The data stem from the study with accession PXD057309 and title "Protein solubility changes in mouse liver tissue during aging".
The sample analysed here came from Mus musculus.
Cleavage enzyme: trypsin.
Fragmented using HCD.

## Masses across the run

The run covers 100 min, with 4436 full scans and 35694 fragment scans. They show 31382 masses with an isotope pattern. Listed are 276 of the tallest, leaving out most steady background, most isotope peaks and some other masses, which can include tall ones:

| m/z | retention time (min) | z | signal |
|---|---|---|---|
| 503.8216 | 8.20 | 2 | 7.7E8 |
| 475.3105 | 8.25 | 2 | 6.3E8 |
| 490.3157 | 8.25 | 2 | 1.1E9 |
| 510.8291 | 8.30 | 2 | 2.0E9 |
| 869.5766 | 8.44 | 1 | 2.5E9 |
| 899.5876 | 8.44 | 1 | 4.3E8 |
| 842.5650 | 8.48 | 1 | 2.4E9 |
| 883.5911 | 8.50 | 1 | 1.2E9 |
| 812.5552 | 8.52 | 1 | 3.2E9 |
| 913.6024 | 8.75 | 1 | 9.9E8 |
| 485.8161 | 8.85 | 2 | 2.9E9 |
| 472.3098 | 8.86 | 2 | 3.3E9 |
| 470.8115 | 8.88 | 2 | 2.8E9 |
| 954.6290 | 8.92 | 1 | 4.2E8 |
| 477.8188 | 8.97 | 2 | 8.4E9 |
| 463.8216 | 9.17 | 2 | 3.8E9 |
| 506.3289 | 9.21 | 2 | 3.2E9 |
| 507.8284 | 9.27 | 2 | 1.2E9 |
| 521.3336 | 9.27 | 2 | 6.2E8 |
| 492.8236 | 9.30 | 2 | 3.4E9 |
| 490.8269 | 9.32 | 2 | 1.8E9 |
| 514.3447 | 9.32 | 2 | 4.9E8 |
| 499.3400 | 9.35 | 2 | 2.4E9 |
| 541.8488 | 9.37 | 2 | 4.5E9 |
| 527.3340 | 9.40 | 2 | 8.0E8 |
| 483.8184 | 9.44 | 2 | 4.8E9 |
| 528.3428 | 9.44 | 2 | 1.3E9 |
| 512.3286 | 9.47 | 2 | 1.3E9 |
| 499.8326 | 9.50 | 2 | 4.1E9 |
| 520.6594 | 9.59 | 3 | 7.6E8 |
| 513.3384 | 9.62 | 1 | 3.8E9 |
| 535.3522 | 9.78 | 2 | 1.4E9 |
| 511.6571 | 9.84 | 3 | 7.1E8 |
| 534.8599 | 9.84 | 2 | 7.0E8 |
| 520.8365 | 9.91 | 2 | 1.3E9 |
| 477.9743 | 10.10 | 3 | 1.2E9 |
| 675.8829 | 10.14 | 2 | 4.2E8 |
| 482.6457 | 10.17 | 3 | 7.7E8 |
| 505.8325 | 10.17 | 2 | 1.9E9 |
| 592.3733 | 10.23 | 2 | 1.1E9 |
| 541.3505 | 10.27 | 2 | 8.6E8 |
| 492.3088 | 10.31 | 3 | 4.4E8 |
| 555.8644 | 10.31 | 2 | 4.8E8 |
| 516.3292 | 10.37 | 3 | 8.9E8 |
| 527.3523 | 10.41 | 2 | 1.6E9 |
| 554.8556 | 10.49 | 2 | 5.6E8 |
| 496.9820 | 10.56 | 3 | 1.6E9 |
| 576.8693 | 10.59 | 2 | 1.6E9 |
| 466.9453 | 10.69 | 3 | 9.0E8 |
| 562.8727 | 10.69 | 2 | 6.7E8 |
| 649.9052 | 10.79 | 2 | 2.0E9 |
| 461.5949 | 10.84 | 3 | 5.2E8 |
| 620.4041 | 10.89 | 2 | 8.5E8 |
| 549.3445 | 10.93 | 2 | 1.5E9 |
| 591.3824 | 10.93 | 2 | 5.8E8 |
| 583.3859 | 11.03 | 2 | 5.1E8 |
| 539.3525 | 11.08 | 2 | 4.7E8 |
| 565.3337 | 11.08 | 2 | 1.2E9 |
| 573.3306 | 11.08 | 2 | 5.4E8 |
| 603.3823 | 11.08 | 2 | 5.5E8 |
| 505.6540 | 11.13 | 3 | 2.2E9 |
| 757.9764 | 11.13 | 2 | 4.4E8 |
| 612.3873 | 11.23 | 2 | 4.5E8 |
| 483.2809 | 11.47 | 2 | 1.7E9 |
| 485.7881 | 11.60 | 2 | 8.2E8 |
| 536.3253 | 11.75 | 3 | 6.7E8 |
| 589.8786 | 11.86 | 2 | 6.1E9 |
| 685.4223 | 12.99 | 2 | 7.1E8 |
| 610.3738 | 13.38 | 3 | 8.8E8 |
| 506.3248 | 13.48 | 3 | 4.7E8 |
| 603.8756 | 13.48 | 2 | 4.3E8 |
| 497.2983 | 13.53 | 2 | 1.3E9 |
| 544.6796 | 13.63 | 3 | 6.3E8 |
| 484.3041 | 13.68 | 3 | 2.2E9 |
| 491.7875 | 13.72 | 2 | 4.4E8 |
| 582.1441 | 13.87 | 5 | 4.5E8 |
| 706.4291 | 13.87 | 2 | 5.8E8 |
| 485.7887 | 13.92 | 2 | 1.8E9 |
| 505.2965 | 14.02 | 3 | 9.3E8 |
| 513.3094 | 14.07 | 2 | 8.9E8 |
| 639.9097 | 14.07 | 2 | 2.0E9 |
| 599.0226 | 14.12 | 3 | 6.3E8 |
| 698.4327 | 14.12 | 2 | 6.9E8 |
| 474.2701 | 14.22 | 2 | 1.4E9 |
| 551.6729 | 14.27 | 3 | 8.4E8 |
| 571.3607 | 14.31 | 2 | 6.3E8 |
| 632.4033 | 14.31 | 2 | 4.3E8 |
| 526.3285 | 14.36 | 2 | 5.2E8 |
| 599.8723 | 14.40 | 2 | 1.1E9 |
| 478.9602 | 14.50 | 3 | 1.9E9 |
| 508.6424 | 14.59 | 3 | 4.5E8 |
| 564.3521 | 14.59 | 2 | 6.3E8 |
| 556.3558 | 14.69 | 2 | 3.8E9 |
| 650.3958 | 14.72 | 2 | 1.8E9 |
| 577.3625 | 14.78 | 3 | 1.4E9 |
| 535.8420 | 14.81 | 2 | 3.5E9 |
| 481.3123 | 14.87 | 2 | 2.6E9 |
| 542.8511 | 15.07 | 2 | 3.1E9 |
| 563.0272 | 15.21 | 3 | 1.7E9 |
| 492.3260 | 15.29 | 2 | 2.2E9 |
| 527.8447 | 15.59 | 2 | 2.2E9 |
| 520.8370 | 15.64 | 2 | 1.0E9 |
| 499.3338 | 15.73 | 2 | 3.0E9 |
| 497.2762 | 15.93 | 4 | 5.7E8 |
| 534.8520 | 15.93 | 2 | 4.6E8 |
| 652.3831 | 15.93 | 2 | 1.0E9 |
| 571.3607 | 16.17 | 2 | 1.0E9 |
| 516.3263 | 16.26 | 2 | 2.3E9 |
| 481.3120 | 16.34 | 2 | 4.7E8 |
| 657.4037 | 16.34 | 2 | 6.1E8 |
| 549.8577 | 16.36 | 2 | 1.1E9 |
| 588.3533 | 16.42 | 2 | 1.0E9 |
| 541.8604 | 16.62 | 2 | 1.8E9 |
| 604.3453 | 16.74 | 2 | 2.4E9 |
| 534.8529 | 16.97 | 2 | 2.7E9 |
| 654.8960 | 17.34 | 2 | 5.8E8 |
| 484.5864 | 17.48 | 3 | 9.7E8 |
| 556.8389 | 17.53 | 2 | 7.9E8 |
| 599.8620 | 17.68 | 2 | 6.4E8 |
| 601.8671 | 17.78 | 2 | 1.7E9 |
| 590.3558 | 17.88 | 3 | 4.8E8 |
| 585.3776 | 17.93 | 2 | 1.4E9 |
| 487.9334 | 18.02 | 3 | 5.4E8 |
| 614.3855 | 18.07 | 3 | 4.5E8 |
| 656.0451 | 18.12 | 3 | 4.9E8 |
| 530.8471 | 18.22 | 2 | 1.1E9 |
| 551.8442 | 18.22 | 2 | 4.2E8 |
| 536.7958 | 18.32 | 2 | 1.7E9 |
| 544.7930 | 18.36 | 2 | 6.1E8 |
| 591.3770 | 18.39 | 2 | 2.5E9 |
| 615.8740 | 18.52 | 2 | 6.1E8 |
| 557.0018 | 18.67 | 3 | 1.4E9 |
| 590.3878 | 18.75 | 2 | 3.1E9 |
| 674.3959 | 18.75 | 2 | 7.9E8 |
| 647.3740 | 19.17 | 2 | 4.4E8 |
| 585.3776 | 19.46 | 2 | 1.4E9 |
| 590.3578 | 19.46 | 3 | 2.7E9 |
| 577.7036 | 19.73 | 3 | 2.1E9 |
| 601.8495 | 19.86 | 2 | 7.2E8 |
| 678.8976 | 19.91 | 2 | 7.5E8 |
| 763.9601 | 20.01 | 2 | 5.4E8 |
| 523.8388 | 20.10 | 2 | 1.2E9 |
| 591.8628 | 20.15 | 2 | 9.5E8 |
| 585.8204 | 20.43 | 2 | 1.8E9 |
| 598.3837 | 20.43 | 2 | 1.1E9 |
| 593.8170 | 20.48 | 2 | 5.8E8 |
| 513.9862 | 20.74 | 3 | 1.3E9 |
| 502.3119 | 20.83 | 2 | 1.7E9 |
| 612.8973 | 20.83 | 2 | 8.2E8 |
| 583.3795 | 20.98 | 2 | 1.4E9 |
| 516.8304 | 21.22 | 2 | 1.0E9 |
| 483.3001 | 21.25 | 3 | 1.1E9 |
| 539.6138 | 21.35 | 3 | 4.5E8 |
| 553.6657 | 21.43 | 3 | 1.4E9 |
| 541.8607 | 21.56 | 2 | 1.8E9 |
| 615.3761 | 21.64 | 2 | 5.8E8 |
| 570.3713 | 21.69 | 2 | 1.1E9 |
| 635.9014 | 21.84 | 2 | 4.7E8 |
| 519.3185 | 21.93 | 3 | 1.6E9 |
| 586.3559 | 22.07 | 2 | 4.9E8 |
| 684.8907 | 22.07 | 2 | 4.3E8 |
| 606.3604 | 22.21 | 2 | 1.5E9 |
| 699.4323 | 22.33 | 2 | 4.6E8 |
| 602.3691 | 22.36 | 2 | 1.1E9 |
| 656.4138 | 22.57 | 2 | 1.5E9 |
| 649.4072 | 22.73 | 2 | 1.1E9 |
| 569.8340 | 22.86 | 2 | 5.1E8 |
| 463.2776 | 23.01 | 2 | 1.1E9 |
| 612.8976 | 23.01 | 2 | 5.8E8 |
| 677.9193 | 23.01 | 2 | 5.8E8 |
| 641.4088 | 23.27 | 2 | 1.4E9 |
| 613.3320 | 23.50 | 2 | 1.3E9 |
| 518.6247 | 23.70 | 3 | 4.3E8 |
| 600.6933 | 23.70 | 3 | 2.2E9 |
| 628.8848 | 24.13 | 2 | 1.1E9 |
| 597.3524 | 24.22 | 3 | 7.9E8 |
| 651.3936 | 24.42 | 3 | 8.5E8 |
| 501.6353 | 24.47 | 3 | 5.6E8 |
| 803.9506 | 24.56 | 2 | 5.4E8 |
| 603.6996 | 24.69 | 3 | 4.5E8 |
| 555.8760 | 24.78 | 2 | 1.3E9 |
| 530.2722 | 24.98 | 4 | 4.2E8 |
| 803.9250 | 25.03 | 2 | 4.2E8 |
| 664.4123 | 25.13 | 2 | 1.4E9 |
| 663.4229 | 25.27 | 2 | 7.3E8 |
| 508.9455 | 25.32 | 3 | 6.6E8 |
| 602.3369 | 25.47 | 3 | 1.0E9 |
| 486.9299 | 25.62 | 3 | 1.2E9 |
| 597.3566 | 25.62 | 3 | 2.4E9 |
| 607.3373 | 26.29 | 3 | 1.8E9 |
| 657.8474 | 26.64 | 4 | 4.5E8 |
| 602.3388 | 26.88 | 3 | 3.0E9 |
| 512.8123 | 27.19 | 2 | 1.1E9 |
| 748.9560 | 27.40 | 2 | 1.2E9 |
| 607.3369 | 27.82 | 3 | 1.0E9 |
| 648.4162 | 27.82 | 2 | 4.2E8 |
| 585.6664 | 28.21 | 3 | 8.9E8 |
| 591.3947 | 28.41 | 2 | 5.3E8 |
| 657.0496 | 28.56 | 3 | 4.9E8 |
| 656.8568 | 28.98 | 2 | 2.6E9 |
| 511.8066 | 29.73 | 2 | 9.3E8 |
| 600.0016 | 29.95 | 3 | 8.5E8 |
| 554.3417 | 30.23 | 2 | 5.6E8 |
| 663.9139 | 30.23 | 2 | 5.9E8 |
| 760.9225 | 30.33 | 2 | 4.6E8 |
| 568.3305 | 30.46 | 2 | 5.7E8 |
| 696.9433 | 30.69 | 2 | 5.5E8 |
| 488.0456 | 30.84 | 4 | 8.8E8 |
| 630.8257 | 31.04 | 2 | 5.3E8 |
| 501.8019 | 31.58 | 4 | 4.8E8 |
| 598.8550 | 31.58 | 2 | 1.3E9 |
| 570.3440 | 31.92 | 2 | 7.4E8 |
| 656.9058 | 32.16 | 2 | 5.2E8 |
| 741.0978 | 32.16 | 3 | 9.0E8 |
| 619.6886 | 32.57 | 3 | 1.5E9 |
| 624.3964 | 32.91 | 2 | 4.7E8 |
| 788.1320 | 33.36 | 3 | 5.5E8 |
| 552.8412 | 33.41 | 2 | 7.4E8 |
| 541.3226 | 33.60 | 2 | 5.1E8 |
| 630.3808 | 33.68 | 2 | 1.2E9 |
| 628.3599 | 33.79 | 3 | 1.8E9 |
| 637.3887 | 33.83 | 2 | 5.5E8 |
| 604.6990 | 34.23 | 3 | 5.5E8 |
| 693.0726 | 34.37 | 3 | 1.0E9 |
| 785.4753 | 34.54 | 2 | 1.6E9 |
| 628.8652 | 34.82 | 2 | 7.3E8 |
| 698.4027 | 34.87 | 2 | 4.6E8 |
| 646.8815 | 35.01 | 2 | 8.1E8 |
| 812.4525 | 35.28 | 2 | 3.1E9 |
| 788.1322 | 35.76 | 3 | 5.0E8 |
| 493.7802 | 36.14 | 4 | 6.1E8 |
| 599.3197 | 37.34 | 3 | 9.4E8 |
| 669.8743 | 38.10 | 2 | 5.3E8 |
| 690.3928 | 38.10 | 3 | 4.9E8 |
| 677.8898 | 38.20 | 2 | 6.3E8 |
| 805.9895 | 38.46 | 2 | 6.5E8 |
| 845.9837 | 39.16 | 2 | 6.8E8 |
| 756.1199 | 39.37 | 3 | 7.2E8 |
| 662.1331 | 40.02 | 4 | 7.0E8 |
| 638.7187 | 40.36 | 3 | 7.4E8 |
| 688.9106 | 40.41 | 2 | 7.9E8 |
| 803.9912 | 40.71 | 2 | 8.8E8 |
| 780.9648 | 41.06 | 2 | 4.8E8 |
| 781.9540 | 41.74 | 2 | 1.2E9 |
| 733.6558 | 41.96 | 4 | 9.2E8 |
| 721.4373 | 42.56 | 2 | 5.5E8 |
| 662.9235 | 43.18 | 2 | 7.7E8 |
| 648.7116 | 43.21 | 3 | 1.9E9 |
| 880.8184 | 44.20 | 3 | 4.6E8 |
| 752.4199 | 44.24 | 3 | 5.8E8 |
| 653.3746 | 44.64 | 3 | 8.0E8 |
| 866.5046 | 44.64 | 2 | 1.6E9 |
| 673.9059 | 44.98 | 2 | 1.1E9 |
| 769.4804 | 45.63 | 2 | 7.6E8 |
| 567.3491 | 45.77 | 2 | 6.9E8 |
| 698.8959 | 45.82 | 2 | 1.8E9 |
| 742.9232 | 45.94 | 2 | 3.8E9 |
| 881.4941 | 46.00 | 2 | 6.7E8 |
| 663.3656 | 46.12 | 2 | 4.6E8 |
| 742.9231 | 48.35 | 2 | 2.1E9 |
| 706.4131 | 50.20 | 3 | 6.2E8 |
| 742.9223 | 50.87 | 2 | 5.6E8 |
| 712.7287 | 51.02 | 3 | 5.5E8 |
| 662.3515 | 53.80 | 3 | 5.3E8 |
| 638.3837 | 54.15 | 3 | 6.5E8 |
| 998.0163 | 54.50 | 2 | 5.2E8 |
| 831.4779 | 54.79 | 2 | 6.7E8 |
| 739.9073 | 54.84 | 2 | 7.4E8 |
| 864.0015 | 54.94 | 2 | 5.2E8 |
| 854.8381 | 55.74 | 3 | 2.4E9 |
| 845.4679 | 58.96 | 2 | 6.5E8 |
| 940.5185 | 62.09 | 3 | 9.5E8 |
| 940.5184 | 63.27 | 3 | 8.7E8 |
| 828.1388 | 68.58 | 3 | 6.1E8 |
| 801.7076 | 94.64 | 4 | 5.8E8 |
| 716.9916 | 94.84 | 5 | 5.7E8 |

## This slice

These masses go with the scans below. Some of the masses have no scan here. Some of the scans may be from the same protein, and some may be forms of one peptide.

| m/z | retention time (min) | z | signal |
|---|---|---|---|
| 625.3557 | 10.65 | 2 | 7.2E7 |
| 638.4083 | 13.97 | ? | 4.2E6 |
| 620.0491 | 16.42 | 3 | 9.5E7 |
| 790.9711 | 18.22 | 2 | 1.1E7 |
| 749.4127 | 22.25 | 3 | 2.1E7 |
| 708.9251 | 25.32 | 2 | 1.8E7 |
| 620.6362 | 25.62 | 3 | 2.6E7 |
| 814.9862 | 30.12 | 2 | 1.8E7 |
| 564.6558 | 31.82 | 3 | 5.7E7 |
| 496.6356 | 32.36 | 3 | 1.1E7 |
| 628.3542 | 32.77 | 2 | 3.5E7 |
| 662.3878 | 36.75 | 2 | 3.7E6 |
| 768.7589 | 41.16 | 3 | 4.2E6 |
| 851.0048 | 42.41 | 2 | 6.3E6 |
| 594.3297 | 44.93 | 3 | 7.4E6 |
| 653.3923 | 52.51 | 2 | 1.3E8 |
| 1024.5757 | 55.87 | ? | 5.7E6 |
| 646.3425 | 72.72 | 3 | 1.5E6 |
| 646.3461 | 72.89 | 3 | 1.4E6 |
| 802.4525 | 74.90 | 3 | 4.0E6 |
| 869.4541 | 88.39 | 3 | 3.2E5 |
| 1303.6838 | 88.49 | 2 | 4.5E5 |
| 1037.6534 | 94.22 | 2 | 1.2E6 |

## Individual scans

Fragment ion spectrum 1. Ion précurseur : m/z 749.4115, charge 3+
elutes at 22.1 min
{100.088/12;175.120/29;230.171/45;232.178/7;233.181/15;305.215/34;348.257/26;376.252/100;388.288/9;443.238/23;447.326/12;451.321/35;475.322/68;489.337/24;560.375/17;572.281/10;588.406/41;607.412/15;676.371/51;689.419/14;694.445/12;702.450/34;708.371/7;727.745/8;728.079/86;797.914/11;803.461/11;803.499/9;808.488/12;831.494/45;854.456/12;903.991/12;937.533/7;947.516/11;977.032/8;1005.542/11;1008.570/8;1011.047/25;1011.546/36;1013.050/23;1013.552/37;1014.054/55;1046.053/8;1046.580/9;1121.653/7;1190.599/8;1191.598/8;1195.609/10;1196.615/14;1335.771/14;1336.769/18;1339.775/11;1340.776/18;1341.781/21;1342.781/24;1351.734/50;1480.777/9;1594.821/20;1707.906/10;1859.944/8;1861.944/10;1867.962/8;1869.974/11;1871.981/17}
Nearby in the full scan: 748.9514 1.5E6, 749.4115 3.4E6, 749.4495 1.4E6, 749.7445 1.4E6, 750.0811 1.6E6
Likeliest peptide: [+304.2071]-AVINEPSYK[+304.2071]ENAM[+15.9949]R, fairly high, 90%
Interpreted peaks: 175.120 = y1, 305.215 = whole tag, 348.257 = a1, 376.252 = b1, 443.238 = y4-CH4SO, 447.326 = a2, 475.322 = b2, 572.281 = y5-CH4SO, 588.406 = b3, 676.371 = y9-CH4SO^2, 702.450 = b4, 708.371 = y9^2, 728.079 = precursor-CH4SO^3, 803.499 = a5, 831.494 = b5, 1351.734 = y9-CH4SO, 1480.777 = y10-CH4SO, 1594.821 = y11-CH4SO, 1707.906 = y12-CH4SO
Looks chimeric with: [+304.2071]-ALAENSGVK[+304.2071] (2+, m/z 748.95): 451.321 = y1, 489.337 = b2, 560.375 = b3, 607.412 = y3, 689.419 = b4, 694.445 = y4, 803.461 = b5, 808.488 = y5, 937.533 = y6, 947.516 = b7, 1008.570 = y7, 1046.580 = b8, 1121.653 = y8

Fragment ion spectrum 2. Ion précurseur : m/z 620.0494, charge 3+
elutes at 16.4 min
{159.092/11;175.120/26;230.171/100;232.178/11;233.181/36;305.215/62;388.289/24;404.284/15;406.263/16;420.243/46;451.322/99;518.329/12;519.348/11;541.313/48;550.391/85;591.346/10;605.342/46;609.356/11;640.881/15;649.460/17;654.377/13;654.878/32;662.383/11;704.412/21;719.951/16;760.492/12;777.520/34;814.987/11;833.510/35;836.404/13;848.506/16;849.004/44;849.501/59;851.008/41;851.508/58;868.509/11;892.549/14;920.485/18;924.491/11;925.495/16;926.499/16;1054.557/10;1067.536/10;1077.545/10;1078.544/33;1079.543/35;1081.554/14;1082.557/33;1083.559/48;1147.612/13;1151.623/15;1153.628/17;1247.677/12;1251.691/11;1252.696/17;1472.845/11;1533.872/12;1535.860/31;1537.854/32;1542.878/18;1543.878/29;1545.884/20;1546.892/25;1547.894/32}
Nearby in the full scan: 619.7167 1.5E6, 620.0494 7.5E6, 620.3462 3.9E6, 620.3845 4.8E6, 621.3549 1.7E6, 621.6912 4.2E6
Likeliest peptide: [+304.2071]-DNK[+304.2071]DQVVK[+304.2071], high, 99%
Interpreted peaks: 305.215 = whole tag, 420.243 = b1, 451.322 = y1, 541.313 = b4^2, 550.391 = y2, 605.342 = b5^2, 649.460 = y3, 654.878 = b6^2, 662.383 = int NK[+304.2071]D, 704.412 = b7^2, 719.951 = y7^2, 760.492 = y4-NH3, 777.520 = y4, 892.549 = y5

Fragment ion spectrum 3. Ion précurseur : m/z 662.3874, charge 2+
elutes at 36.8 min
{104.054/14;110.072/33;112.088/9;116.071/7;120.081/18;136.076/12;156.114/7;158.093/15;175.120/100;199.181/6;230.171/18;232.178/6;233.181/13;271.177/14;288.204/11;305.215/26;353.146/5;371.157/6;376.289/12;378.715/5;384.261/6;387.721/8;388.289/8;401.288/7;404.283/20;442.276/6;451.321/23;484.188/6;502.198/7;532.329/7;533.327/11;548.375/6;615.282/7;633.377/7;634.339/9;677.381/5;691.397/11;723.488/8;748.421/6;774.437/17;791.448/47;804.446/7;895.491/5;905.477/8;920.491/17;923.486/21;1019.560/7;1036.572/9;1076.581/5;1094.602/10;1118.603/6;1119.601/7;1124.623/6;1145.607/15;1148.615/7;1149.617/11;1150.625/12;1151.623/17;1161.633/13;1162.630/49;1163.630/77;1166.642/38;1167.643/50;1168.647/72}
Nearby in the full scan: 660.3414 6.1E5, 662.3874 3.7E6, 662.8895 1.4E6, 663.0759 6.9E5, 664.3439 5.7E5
Likeliest peptide: [+304.2071]-VEGTTMLIR, high, 99%
Interpreted peaks: 104.054 = M immonium, 112.088 = R-NH3 immonium, 158.093 = y1-NH3, 175.120 = y1, 271.177 = y2-NH3, 288.204 = y2, 305.215 = whole tag, 376.289 = a1, 384.261 = y3-NH3, 401.288 = y3, 404.283 = b1, 532.329 = y4, 533.327 = b2, 633.377 = y5, 691.397 = b4, 774.437 = b5-H2O, 791.448 = y7, 895.491 = a6, 905.477 = b6-H2O, 920.491 = y8, 923.486 = b6, 1036.572 = b7

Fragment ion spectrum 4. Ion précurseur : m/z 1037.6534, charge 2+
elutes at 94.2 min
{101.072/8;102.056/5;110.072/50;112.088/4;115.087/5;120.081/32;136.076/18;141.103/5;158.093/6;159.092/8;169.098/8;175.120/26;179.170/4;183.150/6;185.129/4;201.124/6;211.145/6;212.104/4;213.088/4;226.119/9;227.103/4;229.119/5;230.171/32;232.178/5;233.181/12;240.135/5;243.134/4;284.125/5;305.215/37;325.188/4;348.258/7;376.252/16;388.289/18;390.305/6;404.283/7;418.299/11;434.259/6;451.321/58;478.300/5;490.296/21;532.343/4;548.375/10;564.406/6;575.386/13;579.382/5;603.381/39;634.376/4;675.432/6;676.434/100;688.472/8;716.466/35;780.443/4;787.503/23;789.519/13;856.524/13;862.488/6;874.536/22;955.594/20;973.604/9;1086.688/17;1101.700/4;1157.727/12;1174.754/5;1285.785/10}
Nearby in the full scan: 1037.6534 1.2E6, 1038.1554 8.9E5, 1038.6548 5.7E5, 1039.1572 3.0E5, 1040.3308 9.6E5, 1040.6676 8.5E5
Likeliest peptide: [+304.2071]-ANLIASVLAQIPQK[+304.2071], high, 99%
Interpreted peaks: 101.072 = Q immonium, 183.150 = int IP-CO, 185.129 = int IA, 211.145 = int IP, 226.119 = int PQ, 305.215 = whole tag, 348.258 = a1, 376.252 = b1, 451.321 = y1, 490.296 = b2, 575.386 = a3, 579.382 = y2, 603.381 = b3, 676.434 = y3, 688.472 = a4, 716.466 = b4, 787.503 = b5, 789.519 = y4, 856.524 = b6-H2O, 874.536 = b6, 955.594 = b7-H2O, 973.604 = b7, 1086.688 = b8, 1101.700 = y7, 1157.727 = b9, 1285.785 = b10

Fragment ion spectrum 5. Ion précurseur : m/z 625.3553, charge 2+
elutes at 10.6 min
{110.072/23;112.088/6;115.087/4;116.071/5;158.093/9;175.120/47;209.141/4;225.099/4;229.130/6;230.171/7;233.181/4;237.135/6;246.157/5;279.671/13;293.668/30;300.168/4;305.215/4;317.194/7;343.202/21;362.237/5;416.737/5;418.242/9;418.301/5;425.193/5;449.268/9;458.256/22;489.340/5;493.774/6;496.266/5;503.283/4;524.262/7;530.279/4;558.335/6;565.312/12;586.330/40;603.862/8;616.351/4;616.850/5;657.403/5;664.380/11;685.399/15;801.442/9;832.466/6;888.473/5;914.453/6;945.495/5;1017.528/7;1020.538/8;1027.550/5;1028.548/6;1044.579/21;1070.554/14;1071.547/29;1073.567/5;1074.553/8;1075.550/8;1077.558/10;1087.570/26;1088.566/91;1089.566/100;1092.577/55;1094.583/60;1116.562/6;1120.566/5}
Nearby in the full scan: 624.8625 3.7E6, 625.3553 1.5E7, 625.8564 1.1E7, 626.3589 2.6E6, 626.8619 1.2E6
Likeliest peptide: [+304.2071]-GSHVFTAAR, high, 99%
Interpreted peaks: 110.072 = H immonium, 112.088 = R-NH3 immonium, 158.093 = y1-NH3, 175.120 = y1, 229.130 = y2-NH3, 246.157 = y2, 300.168 = y3-NH3, 305.215 = whole tag, 317.194 = y3, 343.202 = b4^2, 362.237 = b1, 416.737 = b5^2, 418.242 = y4, 449.268 = b2, 458.256 = b6-H2O^2, 493.774 = b7-H2O^2, 558.335 = a3, 565.312 = y5, 586.330 = b3, 616.351 = precursor-H2O^2, 616.850 = precursor-H2O^2 isotope, 657.403 = a4, 664.380 = y6, 685.399 = b4, 801.442 = y7, 832.466 = b5, 888.473 = y8

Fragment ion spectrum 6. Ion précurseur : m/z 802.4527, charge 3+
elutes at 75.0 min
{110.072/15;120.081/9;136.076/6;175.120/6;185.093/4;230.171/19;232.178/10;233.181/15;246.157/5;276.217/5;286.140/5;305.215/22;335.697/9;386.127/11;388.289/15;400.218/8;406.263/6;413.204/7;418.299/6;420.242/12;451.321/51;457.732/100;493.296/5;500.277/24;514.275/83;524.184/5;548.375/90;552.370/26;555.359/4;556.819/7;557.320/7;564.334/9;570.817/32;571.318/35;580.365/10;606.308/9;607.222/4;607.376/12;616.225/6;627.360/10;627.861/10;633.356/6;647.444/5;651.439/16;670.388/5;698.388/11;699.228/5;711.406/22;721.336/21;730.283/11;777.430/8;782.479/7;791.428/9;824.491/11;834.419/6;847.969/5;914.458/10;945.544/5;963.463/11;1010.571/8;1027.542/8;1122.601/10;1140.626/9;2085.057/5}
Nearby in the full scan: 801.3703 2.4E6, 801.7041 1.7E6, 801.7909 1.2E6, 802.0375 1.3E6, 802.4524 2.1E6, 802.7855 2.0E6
Likeliest peptide: [+304.2071]-DADDLEK[+304.2071]WIMEK[+304.2071], high, 99%
Interpreted peaks: 305.215 = whole tag, 420.242 = b1, 451.321 = y1, 580.365 = y2, 606.308 = b3, 698.388 = b7^2, 711.406 = y3, 721.336 = b4, 791.428 = b8^2, 824.491 = y4, 834.419 = b5, 847.969 = b9^2, 963.463 = b6, 1010.571 = y5

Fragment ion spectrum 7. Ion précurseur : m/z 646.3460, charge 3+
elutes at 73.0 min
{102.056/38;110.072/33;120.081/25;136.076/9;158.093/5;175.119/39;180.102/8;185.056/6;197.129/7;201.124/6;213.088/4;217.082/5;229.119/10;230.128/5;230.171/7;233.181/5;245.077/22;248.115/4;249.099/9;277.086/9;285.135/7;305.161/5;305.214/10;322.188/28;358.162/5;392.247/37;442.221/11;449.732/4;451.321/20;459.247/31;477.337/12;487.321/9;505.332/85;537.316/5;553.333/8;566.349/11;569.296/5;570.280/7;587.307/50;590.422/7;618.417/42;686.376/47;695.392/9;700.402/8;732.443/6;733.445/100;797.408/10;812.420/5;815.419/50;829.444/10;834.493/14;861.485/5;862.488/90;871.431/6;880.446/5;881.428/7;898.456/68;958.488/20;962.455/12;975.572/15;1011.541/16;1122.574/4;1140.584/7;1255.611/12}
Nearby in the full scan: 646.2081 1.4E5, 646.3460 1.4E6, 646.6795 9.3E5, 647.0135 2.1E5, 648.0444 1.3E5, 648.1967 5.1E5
Likeliest peptide: [+304.2071]-SLIDELM[+15.9949]EVQHFR, high, 99%
Interpreted peaks: 102.056 = E immonium, 110.072 = H immonium, 120.081 = F immonium, 158.093 = y1-NH3, 175.119 = y1, 201.124 = int ID-CO, 217.082 = int DE-CO, 229.119 = int ID, 230.128 = y3^2, 245.077 = int DE, 277.086 = int M[+15.9949]E, 285.135 = int HF, 305.161 = y2-NH3, 305.214 = whole tag, 322.188 = y2, 358.162 = int IDE, 392.247 = b1, 442.221 = y3-NH3, 459.247 = y3, 477.337 = a2, 487.321 = b2-H2O, 505.332 = b2, 569.296 = y4-H2O, 570.280 = y4-NH3, 587.307 = y4, 590.422 = a3, 618.417 = b3, 686.376 = y5, 733.445 = b4, 797.408 = y6-H2O, 815.419 = y6, 834.493 = a5, 862.488 = b5, 898.456 = y7-CH4SO, 962.455 = y7, 975.572 = b6, 1011.541 = y8-CH4SO, 1140.584 = y9-CH4SO, 1255.611 = y10-CH4SO

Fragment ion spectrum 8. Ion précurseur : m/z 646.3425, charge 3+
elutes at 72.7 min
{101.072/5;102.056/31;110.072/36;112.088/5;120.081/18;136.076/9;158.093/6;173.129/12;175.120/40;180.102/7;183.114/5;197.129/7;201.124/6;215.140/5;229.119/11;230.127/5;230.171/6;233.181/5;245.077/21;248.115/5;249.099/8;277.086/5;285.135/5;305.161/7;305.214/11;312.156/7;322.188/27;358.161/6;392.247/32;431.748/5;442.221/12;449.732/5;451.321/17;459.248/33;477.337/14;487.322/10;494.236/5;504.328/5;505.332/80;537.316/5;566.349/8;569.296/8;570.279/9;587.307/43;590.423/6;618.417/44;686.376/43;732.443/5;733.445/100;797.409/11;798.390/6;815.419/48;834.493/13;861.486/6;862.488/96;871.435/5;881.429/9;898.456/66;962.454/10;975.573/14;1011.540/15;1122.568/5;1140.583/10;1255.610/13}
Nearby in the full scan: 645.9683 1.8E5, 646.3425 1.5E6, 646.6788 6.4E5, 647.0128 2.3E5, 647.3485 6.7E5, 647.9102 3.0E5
The same precursor as scan 7 and at about the same time. The peaks in common include scan 7's y1, y2, y3, y3^2, y4, y5, y6 and y7.
Likeliest peptide: [+304.2071]-SLIDELM[+15.9949]EVQHFR, fairly high, 90%
Interpreted peaks: 101.072 = Q immonium, 102.056 = E immonium, 110.072 = H immonium, 112.088 = R-NH3 immonium, 120.081 = F immonium, 158.093 = y1-NH3, 175.120 = y1, 201.124 = int ID-CO, 229.119 = int ID, 230.127 = y3^2, 245.077 = int DE, 277.086 = int M[+15.9949]E, 285.135 = int HF, 305.161 = y2-NH3, 305.214 = whole tag, 322.188 = y2, 358.161 = int IDE, 392.247 = b1, 442.221 = y3-NH3, 459.248 = y3, 477.337 = a2, 487.322 = b2-H2O, 494.236 = int EVQH, 505.332 = b2, 569.296 = y4-H2O, 570.279 = y4-NH3, 587.307 = y4, 590.423 = a3, 618.417 = b3, 686.376 = y5, 733.445 = b4, 797.409 = y6-H2O, 798.390 = y6-NH3, 815.419 = y6, 834.493 = a5, 862.488 = b5, 898.456 = y7-CH4SO, 962.454 = y7, 975.573 = b6, 1011.540 = y8-CH4SO, 1140.583 = y9-CH4SO, 1255.610 = y10-CH4SO

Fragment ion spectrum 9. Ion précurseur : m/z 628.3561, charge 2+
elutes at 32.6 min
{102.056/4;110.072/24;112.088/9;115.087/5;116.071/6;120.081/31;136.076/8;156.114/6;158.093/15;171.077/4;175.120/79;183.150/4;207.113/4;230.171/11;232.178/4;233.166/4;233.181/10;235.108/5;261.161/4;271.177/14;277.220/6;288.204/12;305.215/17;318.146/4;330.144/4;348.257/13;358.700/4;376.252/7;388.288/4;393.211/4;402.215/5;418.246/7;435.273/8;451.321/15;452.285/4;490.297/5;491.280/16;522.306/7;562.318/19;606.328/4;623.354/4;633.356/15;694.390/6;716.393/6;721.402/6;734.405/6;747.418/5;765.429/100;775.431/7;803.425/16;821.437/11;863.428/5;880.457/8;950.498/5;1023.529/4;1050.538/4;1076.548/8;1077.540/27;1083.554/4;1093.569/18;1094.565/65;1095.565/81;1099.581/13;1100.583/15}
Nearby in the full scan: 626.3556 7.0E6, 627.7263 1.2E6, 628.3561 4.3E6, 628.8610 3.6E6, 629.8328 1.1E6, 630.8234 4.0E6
Likeliest peptide: [+304.2071]-ADAATSFLR, high, 99%
Interpreted peaks: 112.088 = R-NH3 immonium, 120.081 = F immonium, 158.093 = y1-NH3, 175.120 = y1, 207.113 = int SF-CO, 233.166 = int FL-CO, 235.108 = int SF, 261.161 = int FL, 271.177 = y2-NH3, 288.204 = y2, 305.215 = whole tag, 348.257 = a1, 376.252 = b1, 418.246 = y3-NH3, 435.273 = y3, 491.280 = b2, 522.306 = y4, 562.318 = b3, 606.328 = y5-NH3, 623.354 = y5, 633.356 = b4, 694.390 = y6, 716.393 = b5-H2O, 734.405 = b5, 747.418 = y7-H2O, 765.429 = y7, 803.425 = b6-H2O, 821.437 = b6, 863.428 = y8-NH3, 880.457 = y8, 950.498 = b7-H2O

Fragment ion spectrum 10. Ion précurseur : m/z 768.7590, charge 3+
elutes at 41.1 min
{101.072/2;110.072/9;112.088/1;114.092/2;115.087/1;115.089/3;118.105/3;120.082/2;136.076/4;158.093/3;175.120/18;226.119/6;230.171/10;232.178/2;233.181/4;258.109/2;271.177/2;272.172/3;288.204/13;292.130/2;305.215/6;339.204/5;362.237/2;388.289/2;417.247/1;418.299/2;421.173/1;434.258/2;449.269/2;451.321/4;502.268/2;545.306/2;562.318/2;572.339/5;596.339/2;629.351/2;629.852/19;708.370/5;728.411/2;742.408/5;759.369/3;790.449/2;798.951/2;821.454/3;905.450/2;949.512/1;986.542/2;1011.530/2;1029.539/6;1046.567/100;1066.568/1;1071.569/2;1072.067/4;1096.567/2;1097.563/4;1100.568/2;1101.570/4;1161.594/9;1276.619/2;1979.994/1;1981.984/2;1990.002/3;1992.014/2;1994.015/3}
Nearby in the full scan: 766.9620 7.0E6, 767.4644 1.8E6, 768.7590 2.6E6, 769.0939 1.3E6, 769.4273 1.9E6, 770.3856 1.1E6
Likeliest peptide: [+304.2071]-GSFK[+304.2071]DDPQLYQEIR, high, 99%
Interpreted peaks: 101.072 = Q immonium, 112.088 = R-NH3 immonium, 120.082 = F immonium, 136.076 = Y immonium, 158.093 = y1-NH3, 175.120 = y1, 226.119 = int PQ, 258.109 = int QE, 271.177 = y2-NH3, 288.204 = y2, 292.130 = int YQ, 305.215 = whole tag, 339.204 = int PQL, 362.237 = b1, 417.247 = y3, 421.173 = int YQE, 449.269 = b2, 502.268 = int PQLY, 545.306 = y4, 572.339 = b5^2, 596.339 = b3, 629.852 = b6^2, 708.370 = y5, 742.408 = b8^2, 759.369 = int PQLYQE, 798.951 = b9^2, 821.454 = y6, 949.512 = y7, 1029.539 = y8-NH3, 1046.567 = y8, 1161.594 = y9, 1276.619 = y10

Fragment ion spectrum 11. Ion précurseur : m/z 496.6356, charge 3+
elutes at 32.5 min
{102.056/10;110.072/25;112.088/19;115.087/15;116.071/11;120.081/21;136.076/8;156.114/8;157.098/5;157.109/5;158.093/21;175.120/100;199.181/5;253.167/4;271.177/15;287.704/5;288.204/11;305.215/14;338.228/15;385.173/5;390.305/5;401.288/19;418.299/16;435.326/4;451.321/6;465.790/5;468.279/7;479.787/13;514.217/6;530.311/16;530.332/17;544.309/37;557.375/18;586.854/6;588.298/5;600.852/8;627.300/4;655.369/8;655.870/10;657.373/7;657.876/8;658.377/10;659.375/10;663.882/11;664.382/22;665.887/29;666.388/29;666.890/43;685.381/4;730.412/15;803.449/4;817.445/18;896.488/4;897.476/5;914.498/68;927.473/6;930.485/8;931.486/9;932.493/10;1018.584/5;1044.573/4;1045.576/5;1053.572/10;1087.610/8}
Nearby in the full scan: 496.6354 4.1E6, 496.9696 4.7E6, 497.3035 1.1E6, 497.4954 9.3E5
Likeliest peptide: [+304.2071]-LRPSAEELLR, high, 99%
Interpreted peaks: 102.056 = E immonium, 112.088 = R-NH3 immonium, 157.109 = y1-H2O, 158.093 = y1-NH3, 175.120 = y1, 271.177 = y2-NH3, 287.704 = b2^2, 288.204 = y2, 305.215 = whole tag, 385.173 = int PSAE, 390.305 = a1, 401.288 = y3, 418.299 = b1, 479.787 = b6^2, 514.217 = int PSAEE, 530.332 = y4, 544.309 = b7^2, 557.375 = b2-NH3, 600.852 = b8^2, 627.300 = int PSAEEL, 659.375 = y5, 730.412 = y6, 817.445 = y7, 896.488 = y8-H2O, 897.476 = y8-NH3, 914.498 = y8, 1053.572 = y9-NH3, 1087.610 = b7

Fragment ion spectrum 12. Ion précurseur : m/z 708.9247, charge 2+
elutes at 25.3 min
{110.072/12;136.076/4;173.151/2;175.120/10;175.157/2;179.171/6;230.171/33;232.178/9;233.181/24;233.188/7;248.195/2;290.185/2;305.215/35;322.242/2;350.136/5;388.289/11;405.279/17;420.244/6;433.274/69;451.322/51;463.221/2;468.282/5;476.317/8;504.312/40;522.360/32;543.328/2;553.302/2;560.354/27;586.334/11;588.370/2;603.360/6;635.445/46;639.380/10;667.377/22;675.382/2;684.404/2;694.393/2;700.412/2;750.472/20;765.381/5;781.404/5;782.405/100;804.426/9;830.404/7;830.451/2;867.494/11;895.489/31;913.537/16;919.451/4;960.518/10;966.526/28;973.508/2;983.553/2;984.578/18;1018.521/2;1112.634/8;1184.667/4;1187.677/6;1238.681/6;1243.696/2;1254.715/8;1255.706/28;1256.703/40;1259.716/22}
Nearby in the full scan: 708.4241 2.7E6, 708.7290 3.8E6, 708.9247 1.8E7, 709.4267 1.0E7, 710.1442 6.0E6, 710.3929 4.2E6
Likeliest peptide: [+304.2071]-QAYDLAK[+304.2071], high, 99%
Interpreted peaks: 136.076 = Y immonium, 305.215 = whole tag, 350.136 = int AYD, 405.279 = a1, 433.274 = b1, 451.322 = y1, 463.221 = int AYDL, 476.317 = a2, 504.312 = b2, 522.360 = y2, 635.445 = y3, 639.380 = a3, 667.377 = b3, 700.412 = precursor-NH3^2, 750.472 = y4, 765.381 = b4-NH3, 782.405 = b4, 867.494 = a5, 895.489 = b5, 913.537 = y5, 966.526 = b6, 984.578 = y6

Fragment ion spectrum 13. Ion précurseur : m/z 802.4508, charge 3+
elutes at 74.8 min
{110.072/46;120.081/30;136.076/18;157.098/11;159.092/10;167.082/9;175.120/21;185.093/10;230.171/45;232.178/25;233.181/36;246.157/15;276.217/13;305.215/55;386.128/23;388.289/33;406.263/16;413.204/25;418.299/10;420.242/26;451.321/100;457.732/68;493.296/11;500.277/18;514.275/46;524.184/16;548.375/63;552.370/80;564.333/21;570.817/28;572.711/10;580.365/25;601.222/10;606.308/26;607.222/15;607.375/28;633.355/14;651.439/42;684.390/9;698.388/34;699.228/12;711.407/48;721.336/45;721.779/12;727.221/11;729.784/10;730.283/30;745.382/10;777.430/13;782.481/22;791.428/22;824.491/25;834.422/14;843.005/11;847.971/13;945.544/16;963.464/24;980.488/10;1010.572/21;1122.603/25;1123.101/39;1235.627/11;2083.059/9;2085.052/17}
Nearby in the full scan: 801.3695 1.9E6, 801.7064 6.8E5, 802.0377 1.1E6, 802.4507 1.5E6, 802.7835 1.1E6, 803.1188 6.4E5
The same precursor as scan 6 and at about the same time. Recurring here: that scan's b7^2, b8^2, b9^2, y1, y2, y3, y4 and y5.
Likeliest peptide: [+304.2071]-DADDLEK[+304.2071]WIMEK[+304.2071], high, 99%
Interpreted peaks: 159.092 = W immonium, 305.215 = whole tag, 420.242 = b1, 451.321 = y1, 580.365 = y2, 606.308 = b3, 698.388 = b7^2, 711.407 = y3, 721.336 = b4, 791.428 = b8^2, 824.491 = y4, 834.422 = b5, 843.005 = y8^2, 847.971 = b9^2, 963.464 = b6, 1010.572 = y5

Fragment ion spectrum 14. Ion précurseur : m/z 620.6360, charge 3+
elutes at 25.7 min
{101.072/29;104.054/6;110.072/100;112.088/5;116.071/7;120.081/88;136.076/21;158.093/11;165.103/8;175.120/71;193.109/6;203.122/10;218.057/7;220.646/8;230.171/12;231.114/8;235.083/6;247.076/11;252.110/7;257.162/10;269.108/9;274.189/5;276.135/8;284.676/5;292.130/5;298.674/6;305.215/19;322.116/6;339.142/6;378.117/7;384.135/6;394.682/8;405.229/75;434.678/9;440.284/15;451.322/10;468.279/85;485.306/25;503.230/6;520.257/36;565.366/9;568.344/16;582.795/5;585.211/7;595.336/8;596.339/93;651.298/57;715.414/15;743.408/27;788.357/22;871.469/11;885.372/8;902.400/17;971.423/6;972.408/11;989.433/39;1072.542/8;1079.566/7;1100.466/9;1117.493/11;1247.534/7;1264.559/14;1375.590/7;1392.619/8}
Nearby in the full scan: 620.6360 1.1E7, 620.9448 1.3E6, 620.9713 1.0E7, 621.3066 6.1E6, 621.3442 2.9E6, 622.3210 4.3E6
Likeliest peptide: [+304.2071]-YQFQSNHMDMVR, high, 99%
Interpreted peaks: 101.072 = Q immonium, 104.054 = M immonium, 110.072 = H immonium, 112.088 = R-NH3 immonium, 120.081 = F immonium, 136.076 = Y immonium, 158.093 = y1-NH3, 175.120 = y1, 247.076 = int MD, 252.110 = int NH, 257.162 = y2-NH3, 269.108 = int HM, 274.189 = y2, 276.135 = int QF, 305.215 = whole tag, 339.142 = int SNH, 378.117 = int MDM, 384.135 = int HMD, 394.682 = y6^2, 405.229 = y3, 440.284 = a1, 468.279 = b1, 503.230 = y4-NH3, 520.257 = y4, 568.344 = a2, 596.339 = b2, 651.298 = y5, 715.414 = a3, 743.408 = b3, 788.357 = y6, 871.469 = b4, 885.372 = y7-NH3, 902.400 = y7, 971.423 = y8-H2O, 972.408 = y8-NH3, 989.433 = y8, 1072.542 = b6, 1100.466 = y9-NH3, 1117.493 = y9, 1247.534 = y10-NH3, 1264.559 = y10, 1375.590 = y11-NH3, 1392.619 = y11

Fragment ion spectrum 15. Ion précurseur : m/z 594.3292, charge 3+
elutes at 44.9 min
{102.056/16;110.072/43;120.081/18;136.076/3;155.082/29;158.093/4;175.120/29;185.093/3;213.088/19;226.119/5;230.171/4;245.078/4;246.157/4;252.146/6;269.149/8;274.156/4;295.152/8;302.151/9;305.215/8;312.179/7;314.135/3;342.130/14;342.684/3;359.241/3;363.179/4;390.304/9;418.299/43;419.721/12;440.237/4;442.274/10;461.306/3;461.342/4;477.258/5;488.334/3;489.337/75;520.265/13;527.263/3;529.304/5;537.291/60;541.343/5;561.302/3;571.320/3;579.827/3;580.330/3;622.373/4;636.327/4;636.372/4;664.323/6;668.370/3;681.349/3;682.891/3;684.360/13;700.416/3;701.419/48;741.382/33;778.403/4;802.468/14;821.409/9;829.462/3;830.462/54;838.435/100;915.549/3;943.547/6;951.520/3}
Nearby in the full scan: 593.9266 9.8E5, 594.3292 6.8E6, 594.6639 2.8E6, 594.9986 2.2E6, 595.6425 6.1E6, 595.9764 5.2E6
Likeliest peptide: [+304.2071]-LAPDELPGFPQHR, high, 99%
Interpreted peaks: 102.056 = E immonium, 110.072 = H immonium, 120.081 = F immonium, 155.082 = int PG, 158.093 = y1-NH3, 175.120 = y1, 185.093 = int PD-CO, 213.088 = int PD, 226.119 = int PQ, 245.078 = int DE, 269.149 = y4^2, 295.152 = y2-NH3, 302.151 = int PGF, 305.215 = whole tag, 312.179 = y2, 342.130 = int PDE, 342.684 = y5^2, 363.179 = int PQH, 390.304 = a1, 418.299 = b1, 419.721 = y7^2, 440.237 = y3, 461.342 = a2, 489.337 = b2, 520.265 = y4-NH3, 527.263 = int PGFPQ, 537.291 = y4, 664.323 = int PGFPQH, 684.360 = y5, 701.419 = b4, 741.382 = y6, 802.468 = a5, 821.409 = y7-NH3, 830.462 = b5, 838.435 = y7, 915.549 = a6, 943.547 = b6, 951.520 = y8

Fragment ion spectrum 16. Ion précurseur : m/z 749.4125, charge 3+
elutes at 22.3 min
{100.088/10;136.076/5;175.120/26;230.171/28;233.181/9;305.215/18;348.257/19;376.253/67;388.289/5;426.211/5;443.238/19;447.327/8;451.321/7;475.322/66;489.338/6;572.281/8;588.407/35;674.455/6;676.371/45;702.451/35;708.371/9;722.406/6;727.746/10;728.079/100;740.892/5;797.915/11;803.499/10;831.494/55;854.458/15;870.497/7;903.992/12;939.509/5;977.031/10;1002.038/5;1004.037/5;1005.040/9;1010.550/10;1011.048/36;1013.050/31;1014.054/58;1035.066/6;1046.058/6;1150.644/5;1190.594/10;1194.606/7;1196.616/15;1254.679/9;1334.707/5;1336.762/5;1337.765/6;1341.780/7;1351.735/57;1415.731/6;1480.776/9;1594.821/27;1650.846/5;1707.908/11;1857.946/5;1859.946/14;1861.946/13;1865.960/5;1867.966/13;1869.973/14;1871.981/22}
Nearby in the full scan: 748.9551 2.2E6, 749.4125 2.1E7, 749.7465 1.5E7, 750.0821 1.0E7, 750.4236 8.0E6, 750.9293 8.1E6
The same precursor as scan 1 and at about the same time. Shared peaks include that scan's b1, b2, b3, b4, b5, y1 and y9^2.
Likeliest peptide: [+304.2071]-AVINEPSYK[+304.2071]ENAM[+15.9949]R, high, 99%
Interpreted peaks: 136.076 = Y immonium, 175.120 = y1, 305.215 = whole tag, 348.257 = a1, 376.253 = b1, 443.238 = y4-CH4SO, 447.327 = a2, 475.322 = b2, 572.281 = y5-CH4SO, 588.407 = b3, 674.455 = a4, 676.371 = y9-CH4SO^2, 702.451 = b4, 708.371 = y9^2, 728.079 = precursor-CH4SO^3, 803.499 = a5, 831.494 = b5, 870.497 = b10^2, 1254.679 = y8-CH4SO, 1351.735 = y9-CH4SO, 1415.731 = y9, 1480.776 = y10-CH4SO, 1594.821 = y11-CH4SO, 1707.908 = y12-CH4SO

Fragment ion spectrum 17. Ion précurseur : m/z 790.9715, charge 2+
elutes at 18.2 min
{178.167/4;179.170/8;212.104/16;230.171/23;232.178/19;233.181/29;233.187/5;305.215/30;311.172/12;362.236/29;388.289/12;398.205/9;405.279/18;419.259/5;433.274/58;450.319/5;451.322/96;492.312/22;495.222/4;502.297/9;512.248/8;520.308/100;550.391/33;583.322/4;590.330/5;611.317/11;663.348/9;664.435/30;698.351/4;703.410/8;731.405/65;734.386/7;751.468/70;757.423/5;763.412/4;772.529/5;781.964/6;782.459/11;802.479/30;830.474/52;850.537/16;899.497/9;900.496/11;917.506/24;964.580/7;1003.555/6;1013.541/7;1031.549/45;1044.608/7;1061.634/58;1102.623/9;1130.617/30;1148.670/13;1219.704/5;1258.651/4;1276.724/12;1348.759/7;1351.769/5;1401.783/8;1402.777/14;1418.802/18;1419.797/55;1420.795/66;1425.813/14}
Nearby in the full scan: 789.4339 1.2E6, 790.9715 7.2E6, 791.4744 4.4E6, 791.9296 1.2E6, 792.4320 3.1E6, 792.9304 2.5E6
Likeliest peptide: [+304.2071]-GASPNVSNVK[+304.2071], high, 99%
Interpreted peaks: 212.104 = int PN, 305.215 = whole tag, 311.172 = int PNV, 362.236 = b1, 398.205 = int SPNV, 405.279 = a2, 433.274 = b2, 451.322 = y1, 492.312 = a3, 502.297 = b3-H2O, 512.248 = int PNVSN, 520.308 = b3, 550.391 = y2, 611.317 = int PNVSNV, 664.435 = y3, 703.410 = a5, 731.405 = b5, 751.468 = y4, 781.964 = precursor-H2O^2, 782.459 = precursor-NH3^2, 802.479 = a6, 830.474 = b6, 850.537 = y5, 899.497 = b7-H2O, 917.506 = b7, 964.580 = y6, 1003.555 = a8, 1013.541 = b8-H2O, 1031.549 = b8, 1044.608 = y7-NH3, 1061.634 = y7, 1102.623 = a9, 1130.617 = b9, 1148.670 = y8, 1219.704 = y9

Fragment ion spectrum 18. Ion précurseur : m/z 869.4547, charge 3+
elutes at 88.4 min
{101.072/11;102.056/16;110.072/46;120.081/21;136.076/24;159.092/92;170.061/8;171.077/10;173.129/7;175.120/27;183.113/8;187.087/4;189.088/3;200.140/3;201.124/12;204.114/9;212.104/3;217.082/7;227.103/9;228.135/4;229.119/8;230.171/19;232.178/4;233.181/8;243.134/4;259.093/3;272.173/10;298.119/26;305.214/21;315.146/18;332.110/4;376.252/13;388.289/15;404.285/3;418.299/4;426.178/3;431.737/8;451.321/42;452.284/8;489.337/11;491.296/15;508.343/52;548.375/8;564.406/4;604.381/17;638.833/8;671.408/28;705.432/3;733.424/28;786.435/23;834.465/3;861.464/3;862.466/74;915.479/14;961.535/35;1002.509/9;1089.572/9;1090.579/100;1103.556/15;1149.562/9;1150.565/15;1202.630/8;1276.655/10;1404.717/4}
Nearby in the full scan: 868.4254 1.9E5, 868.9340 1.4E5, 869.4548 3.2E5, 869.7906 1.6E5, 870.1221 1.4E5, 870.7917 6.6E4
Likeliest peptide: [+304.2071]-WLEEVEWQVTSEDYGK[+304.2071], high, 99%
Interpreted peaks: 101.072 = Q immonium, 102.056 = E immonium, 136.076 = Y immonium, 159.092 = W immonium, 171.077 = int TS-H2O, 173.129 = int VT-CO, 183.113 = int VT-H2O, 189.088 = int TS, 200.140 = int QV-CO, 201.124 = int VT, 217.082 = int SE, 228.135 = int QV, 229.119 = int EV, 243.134 = int LE, 259.093 = int EE, 305.214 = whole tag, 315.146 = int WQ, 332.110 = int SED, 451.321 = y1, 491.296 = b1, 508.343 = y2, 604.381 = b2, 671.408 = y3, 705.432 = a3, 733.424 = b3, 786.435 = y4, 862.466 = b4, 915.479 = y5, 961.535 = b5, 1002.509 = y6, 1090.579 = b6, 1103.556 = y7, 1202.630 = y8, 1276.655 = b7, 1404.717 = b8

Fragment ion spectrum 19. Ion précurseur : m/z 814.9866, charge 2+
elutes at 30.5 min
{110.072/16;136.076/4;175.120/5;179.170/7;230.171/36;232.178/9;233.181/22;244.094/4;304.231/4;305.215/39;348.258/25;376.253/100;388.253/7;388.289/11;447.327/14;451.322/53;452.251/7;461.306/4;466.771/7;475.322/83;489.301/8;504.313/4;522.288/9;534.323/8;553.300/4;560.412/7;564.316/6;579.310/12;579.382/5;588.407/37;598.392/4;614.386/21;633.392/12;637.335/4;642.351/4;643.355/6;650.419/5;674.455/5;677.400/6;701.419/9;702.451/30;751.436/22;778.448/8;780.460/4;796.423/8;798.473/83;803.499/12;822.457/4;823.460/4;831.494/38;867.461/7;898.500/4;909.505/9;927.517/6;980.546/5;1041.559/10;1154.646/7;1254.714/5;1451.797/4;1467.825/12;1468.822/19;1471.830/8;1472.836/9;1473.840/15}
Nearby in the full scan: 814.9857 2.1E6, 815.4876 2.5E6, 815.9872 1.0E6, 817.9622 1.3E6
Against scan 1, the neutral mass is about 617.25 Da lighter. Recurring here: scan 1's b1, b2, b3, b4 and b5.
Likeliest peptide: [+304.2071]-AVINEPSYK[+304.2071], high, 99%
Interpreted peaks: 136.076 = Y immonium, 244.094 = int NE, 305.215 = whole tag, 348.258 = a1, 376.253 = b1, 447.327 = a2, 451.322 = y1, 475.322 = b2, 560.412 = a3, 588.407 = b3, 614.386 = y2, 674.455 = a4, 701.419 = y3, 702.451 = b4, 780.460 = y4-H2O, 798.473 = y4, 803.499 = a5, 831.494 = b5, 909.505 = y5-H2O, 927.517 = y5, 1041.559 = y6, 1154.646 = y7

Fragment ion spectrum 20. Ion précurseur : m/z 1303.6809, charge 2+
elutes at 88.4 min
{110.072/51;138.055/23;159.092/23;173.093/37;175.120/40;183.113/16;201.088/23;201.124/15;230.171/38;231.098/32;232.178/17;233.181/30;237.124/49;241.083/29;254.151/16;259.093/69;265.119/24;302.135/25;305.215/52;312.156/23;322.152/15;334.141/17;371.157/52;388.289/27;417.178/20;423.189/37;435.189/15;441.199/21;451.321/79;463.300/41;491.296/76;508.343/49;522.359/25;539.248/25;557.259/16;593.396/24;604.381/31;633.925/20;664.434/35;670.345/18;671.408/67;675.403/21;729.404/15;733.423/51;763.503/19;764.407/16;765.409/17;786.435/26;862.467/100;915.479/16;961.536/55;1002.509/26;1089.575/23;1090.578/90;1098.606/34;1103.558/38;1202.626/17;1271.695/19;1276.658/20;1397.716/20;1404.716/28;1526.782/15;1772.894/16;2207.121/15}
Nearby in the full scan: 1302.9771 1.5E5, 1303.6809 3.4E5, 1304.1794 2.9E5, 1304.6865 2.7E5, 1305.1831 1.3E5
The same neutral mass as scan 18, at another charge and at about the same time. Recurring here: that scan's y1, y2, y3, y4, y5, y6, y7 and y8.
Likeliest peptide: [+304.2071]-WLEEVEWQVTSEDYGK[+304.2071], high, 99%
Interpreted peaks: 159.092 = W immonium, 183.113 = int VT-H2O, 201.124 = int VT, 231.098 = int EE-CO, 241.083 = int EE-H2O, 259.093 = int EE, 305.215 = whole tag, 451.321 = y1, 463.300 = a1, 491.296 = b1, 508.343 = y2, 604.381 = b2, 671.408 = y3, 733.423 = b3, 786.435 = y4, 862.467 = b4, 915.479 = y5, 961.536 = b5, 1002.509 = y6, 1090.578 = b6, 1103.558 = y7, 1202.626 = y8, 1276.658 = b7, 1404.716 = b8

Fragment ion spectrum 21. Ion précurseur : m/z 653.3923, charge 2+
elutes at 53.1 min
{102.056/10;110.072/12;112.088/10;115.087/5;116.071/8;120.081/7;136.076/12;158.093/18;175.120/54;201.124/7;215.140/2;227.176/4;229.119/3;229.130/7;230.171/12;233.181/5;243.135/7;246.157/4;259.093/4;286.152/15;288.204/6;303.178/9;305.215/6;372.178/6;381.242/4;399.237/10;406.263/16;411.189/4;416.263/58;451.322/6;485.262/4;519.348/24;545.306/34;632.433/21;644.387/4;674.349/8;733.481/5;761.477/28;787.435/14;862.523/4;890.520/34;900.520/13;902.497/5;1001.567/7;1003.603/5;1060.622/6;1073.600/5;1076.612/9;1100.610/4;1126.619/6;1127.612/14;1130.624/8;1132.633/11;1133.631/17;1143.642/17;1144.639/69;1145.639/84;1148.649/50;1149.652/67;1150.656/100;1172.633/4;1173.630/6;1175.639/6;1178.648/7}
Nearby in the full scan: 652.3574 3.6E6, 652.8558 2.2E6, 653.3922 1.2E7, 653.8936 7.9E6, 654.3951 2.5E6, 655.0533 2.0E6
Likeliest peptide: [+304.2071]-TILEELGAR, high, 99%
Interpreted peaks: 102.056 = E immonium, 112.088 = R-NH3 immonium, 158.093 = y1-NH3, 175.120 = y1, 229.130 = y2-NH3, 246.157 = y2, 286.152 = y3-NH3, 303.178 = y3, 305.215 = whole tag, 372.178 = int LEE, 399.237 = y4-NH3, 406.263 = b1, 416.263 = y4, 485.262 = int ILEE, 519.348 = b2, 545.306 = y5, 632.433 = b3, 644.387 = precursor-H2O^2, 674.349 = y6, 733.481 = a4, 761.477 = b4, 787.435 = y7, 862.523 = a5, 890.520 = b5, 900.520 = y8, 1003.603 = b6, 1060.622 = b7

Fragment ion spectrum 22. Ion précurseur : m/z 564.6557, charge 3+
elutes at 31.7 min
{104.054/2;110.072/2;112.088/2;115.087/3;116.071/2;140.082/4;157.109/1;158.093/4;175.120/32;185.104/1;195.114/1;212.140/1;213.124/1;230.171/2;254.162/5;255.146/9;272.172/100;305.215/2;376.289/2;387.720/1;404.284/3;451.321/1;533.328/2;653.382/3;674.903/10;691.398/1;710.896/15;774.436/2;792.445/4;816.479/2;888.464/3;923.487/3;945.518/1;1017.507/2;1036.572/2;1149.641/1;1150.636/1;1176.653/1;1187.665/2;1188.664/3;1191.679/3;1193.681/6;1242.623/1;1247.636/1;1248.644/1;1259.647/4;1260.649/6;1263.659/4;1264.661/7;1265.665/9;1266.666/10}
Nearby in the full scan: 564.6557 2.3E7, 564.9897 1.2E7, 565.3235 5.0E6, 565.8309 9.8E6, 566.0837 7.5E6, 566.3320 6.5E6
Against scan 3, the neutral mass is about 368.19 Da heavier. Recurring here: scan 3's b1, b2, b4, b6, b7 and y1.
Likeliest peptide: [+304.2071]-VEGTTMLIRDPR, high, 99%
Interpreted peaks: 104.054 = M immonium, 112.088 = R-NH3 immonium, 157.109 = y1-H2O, 158.093 = y1-NH3, 175.120 = y1, 254.162 = y2-H2O, 255.146 = y2-NH3, 272.172 = y2, 305.215 = whole tag, 376.289 = a1, 404.284 = b1, 533.328 = b2, 653.382 = b9^2, 691.398 = b4, 710.896 = b10^2, 774.436 = b5-H2O, 792.445 = b5, 923.487 = b6, 1036.572 = b7

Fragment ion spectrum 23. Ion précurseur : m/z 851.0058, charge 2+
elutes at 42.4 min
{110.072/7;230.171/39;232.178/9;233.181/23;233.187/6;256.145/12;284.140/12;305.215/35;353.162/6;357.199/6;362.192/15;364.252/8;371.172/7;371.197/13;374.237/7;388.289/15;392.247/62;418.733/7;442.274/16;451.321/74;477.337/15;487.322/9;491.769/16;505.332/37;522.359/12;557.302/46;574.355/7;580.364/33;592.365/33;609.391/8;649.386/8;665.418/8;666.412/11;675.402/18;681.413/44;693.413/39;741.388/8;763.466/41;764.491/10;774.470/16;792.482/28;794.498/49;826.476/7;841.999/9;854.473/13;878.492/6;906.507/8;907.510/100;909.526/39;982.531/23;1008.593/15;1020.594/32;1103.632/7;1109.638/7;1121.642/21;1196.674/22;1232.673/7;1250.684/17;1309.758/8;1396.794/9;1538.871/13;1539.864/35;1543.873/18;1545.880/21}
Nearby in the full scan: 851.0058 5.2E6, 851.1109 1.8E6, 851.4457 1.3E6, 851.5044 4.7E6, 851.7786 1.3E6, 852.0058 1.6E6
Likeliest peptide: [+304.2071]-SISTVDLTEK[+304.2071], high, 99%
Interpreted peaks: 305.215 = whole tag, 364.252 = a1, 392.247 = b1, 451.321 = y1, 477.337 = a2, 487.322 = b2-H2O, 505.332 = b2, 574.355 = b3-H2O, 580.364 = y2, 592.365 = b3, 665.418 = a4, 675.402 = b4-H2O, 681.413 = y3, 693.413 = b4, 764.491 = a5, 774.470 = b5-H2O, 792.482 = b5, 794.498 = y4, 841.999 = precursor-H2O^2, 907.510 = b6, 909.526 = y5, 1008.593 = y6, 1020.594 = b7, 1103.632 = b8-H2O, 1109.638 = y7, 1121.642 = b8, 1196.674 = y8, 1232.673 = b9-H2O, 1250.684 = b9, 1309.758 = y9
Looks chimeric with: [+304.2071]-HDPSLQPWSASYDPGSAK[+304.2071] (3+, m/z 851.11): 522.359 = y2, 557.302 = b2, 609.391 = y3, 666.412 = y4, 741.388 = b4, 763.466 = y5, 854.473 = b5, 878.492 = y6, 982.531 = b6

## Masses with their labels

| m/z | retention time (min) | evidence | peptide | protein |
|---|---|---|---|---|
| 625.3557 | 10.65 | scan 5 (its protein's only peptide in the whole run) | [+304.2071]-GSHVFTAAR | Ssb (rests on one peptide) |
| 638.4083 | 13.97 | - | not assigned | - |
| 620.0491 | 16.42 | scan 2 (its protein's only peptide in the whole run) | [+304.2071]-DNK[+304.2071]DQVVK[+304.2071] | Ilvbl (rests on one peptide) |
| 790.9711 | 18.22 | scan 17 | [+304.2071]-GASPNVSNVK[+304.2071] | Ank1 |
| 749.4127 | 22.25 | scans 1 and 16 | [+304.2071]-AVINEPSYK[+304.2071]ENAM[+15.9949]R | Ugt2a3 |
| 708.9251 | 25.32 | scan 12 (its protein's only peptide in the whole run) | [+304.2071]-QAYDLAK[+304.2071] | Pds5b (rests on one peptide) |
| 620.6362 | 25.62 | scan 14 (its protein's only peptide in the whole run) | [+304.2071]-YQFQSNHMDMVR | Mthfs (rests on one peptide) |
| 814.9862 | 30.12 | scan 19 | [+304.2071]-AVINEPSYK[+304.2071] | Ugt2a3 |
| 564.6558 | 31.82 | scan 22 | [+304.2071]-VEGTTMLIRDPR | Iba57 |
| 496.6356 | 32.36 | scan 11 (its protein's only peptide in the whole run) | [+304.2071]-LRPSAEELLR | Map3k2 (rests on one peptide) |
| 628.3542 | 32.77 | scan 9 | [+304.2071]-ADAATSFLR | Ank1 |
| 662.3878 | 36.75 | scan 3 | [+304.2071]-VEGTTMLIR | Iba57 |
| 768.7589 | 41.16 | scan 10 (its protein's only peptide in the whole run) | [+304.2071]-GSFK[+304.2071]DDPQLYQEIR | Arhgef16 (rests on one peptide) |
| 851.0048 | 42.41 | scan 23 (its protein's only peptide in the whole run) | [+304.2071]-SISTVDLTEK[+304.2071] | Baiap2l1 (rests on one peptide) |
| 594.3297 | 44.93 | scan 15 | [+304.2071]-LAPDELPGFPQHR | Spta1 |
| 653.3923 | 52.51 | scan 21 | [+304.2071]-TILEELGAR | Ugt2a3 |
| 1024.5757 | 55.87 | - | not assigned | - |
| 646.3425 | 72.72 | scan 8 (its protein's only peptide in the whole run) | [+304.2071]-SLIDELM[+15.9949]EVQHFR | Soat2 (rests on one peptide) |
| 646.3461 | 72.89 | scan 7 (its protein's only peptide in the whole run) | [+304.2071]-SLIDELM[+15.9949]EVQHFR | Soat2 (rests on one peptide) |
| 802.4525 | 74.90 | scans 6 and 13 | [+304.2071]-DADDLEK[+304.2071]WIMEK[+304.2071] | Spta1 |
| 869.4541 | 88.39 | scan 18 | [+304.2071]-WLEEVEWQVTSEDYGK[+304.2071] | Spta1 |
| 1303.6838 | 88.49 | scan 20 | [+304.2071]-WLEEVEWQVTSEDYGK[+304.2071] | Spta1 |
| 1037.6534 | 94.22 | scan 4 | [+304.2071]-ANLIASVLAQIPQK[+304.2071] | Ugt2a3 |

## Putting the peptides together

- Scans 1, 4, 16, 19 and 21: 4 peptides of UDP-glucuronosyltransferase 2A3 (Ugt2a3, Q8BWQ1). These scans cover residues 41-49, 321-334 and 431-444 of its 534 residues.
- Scans 3 and 22: 2 peptides of Iron-sulfur cluster assembly factor IBA57, mitochondrial (Iba57, Q8CAK1). These scans cover residues 180-191 of its 358 residues.
- Scans 6, 13, 15, 18 and 20: 3 peptides of Spectrin alpha chain, erythrocytic 1 (Spta1, P08032). These scans cover residues 60-71, 700-715 and 1032-1044 of its 2415 residues.
- Scans 9 and 17: 2 peptides of Ankyrin-1 (Ank1, Q02357). These scans cover residues 6-14 and 423-432 of its 1862 residues.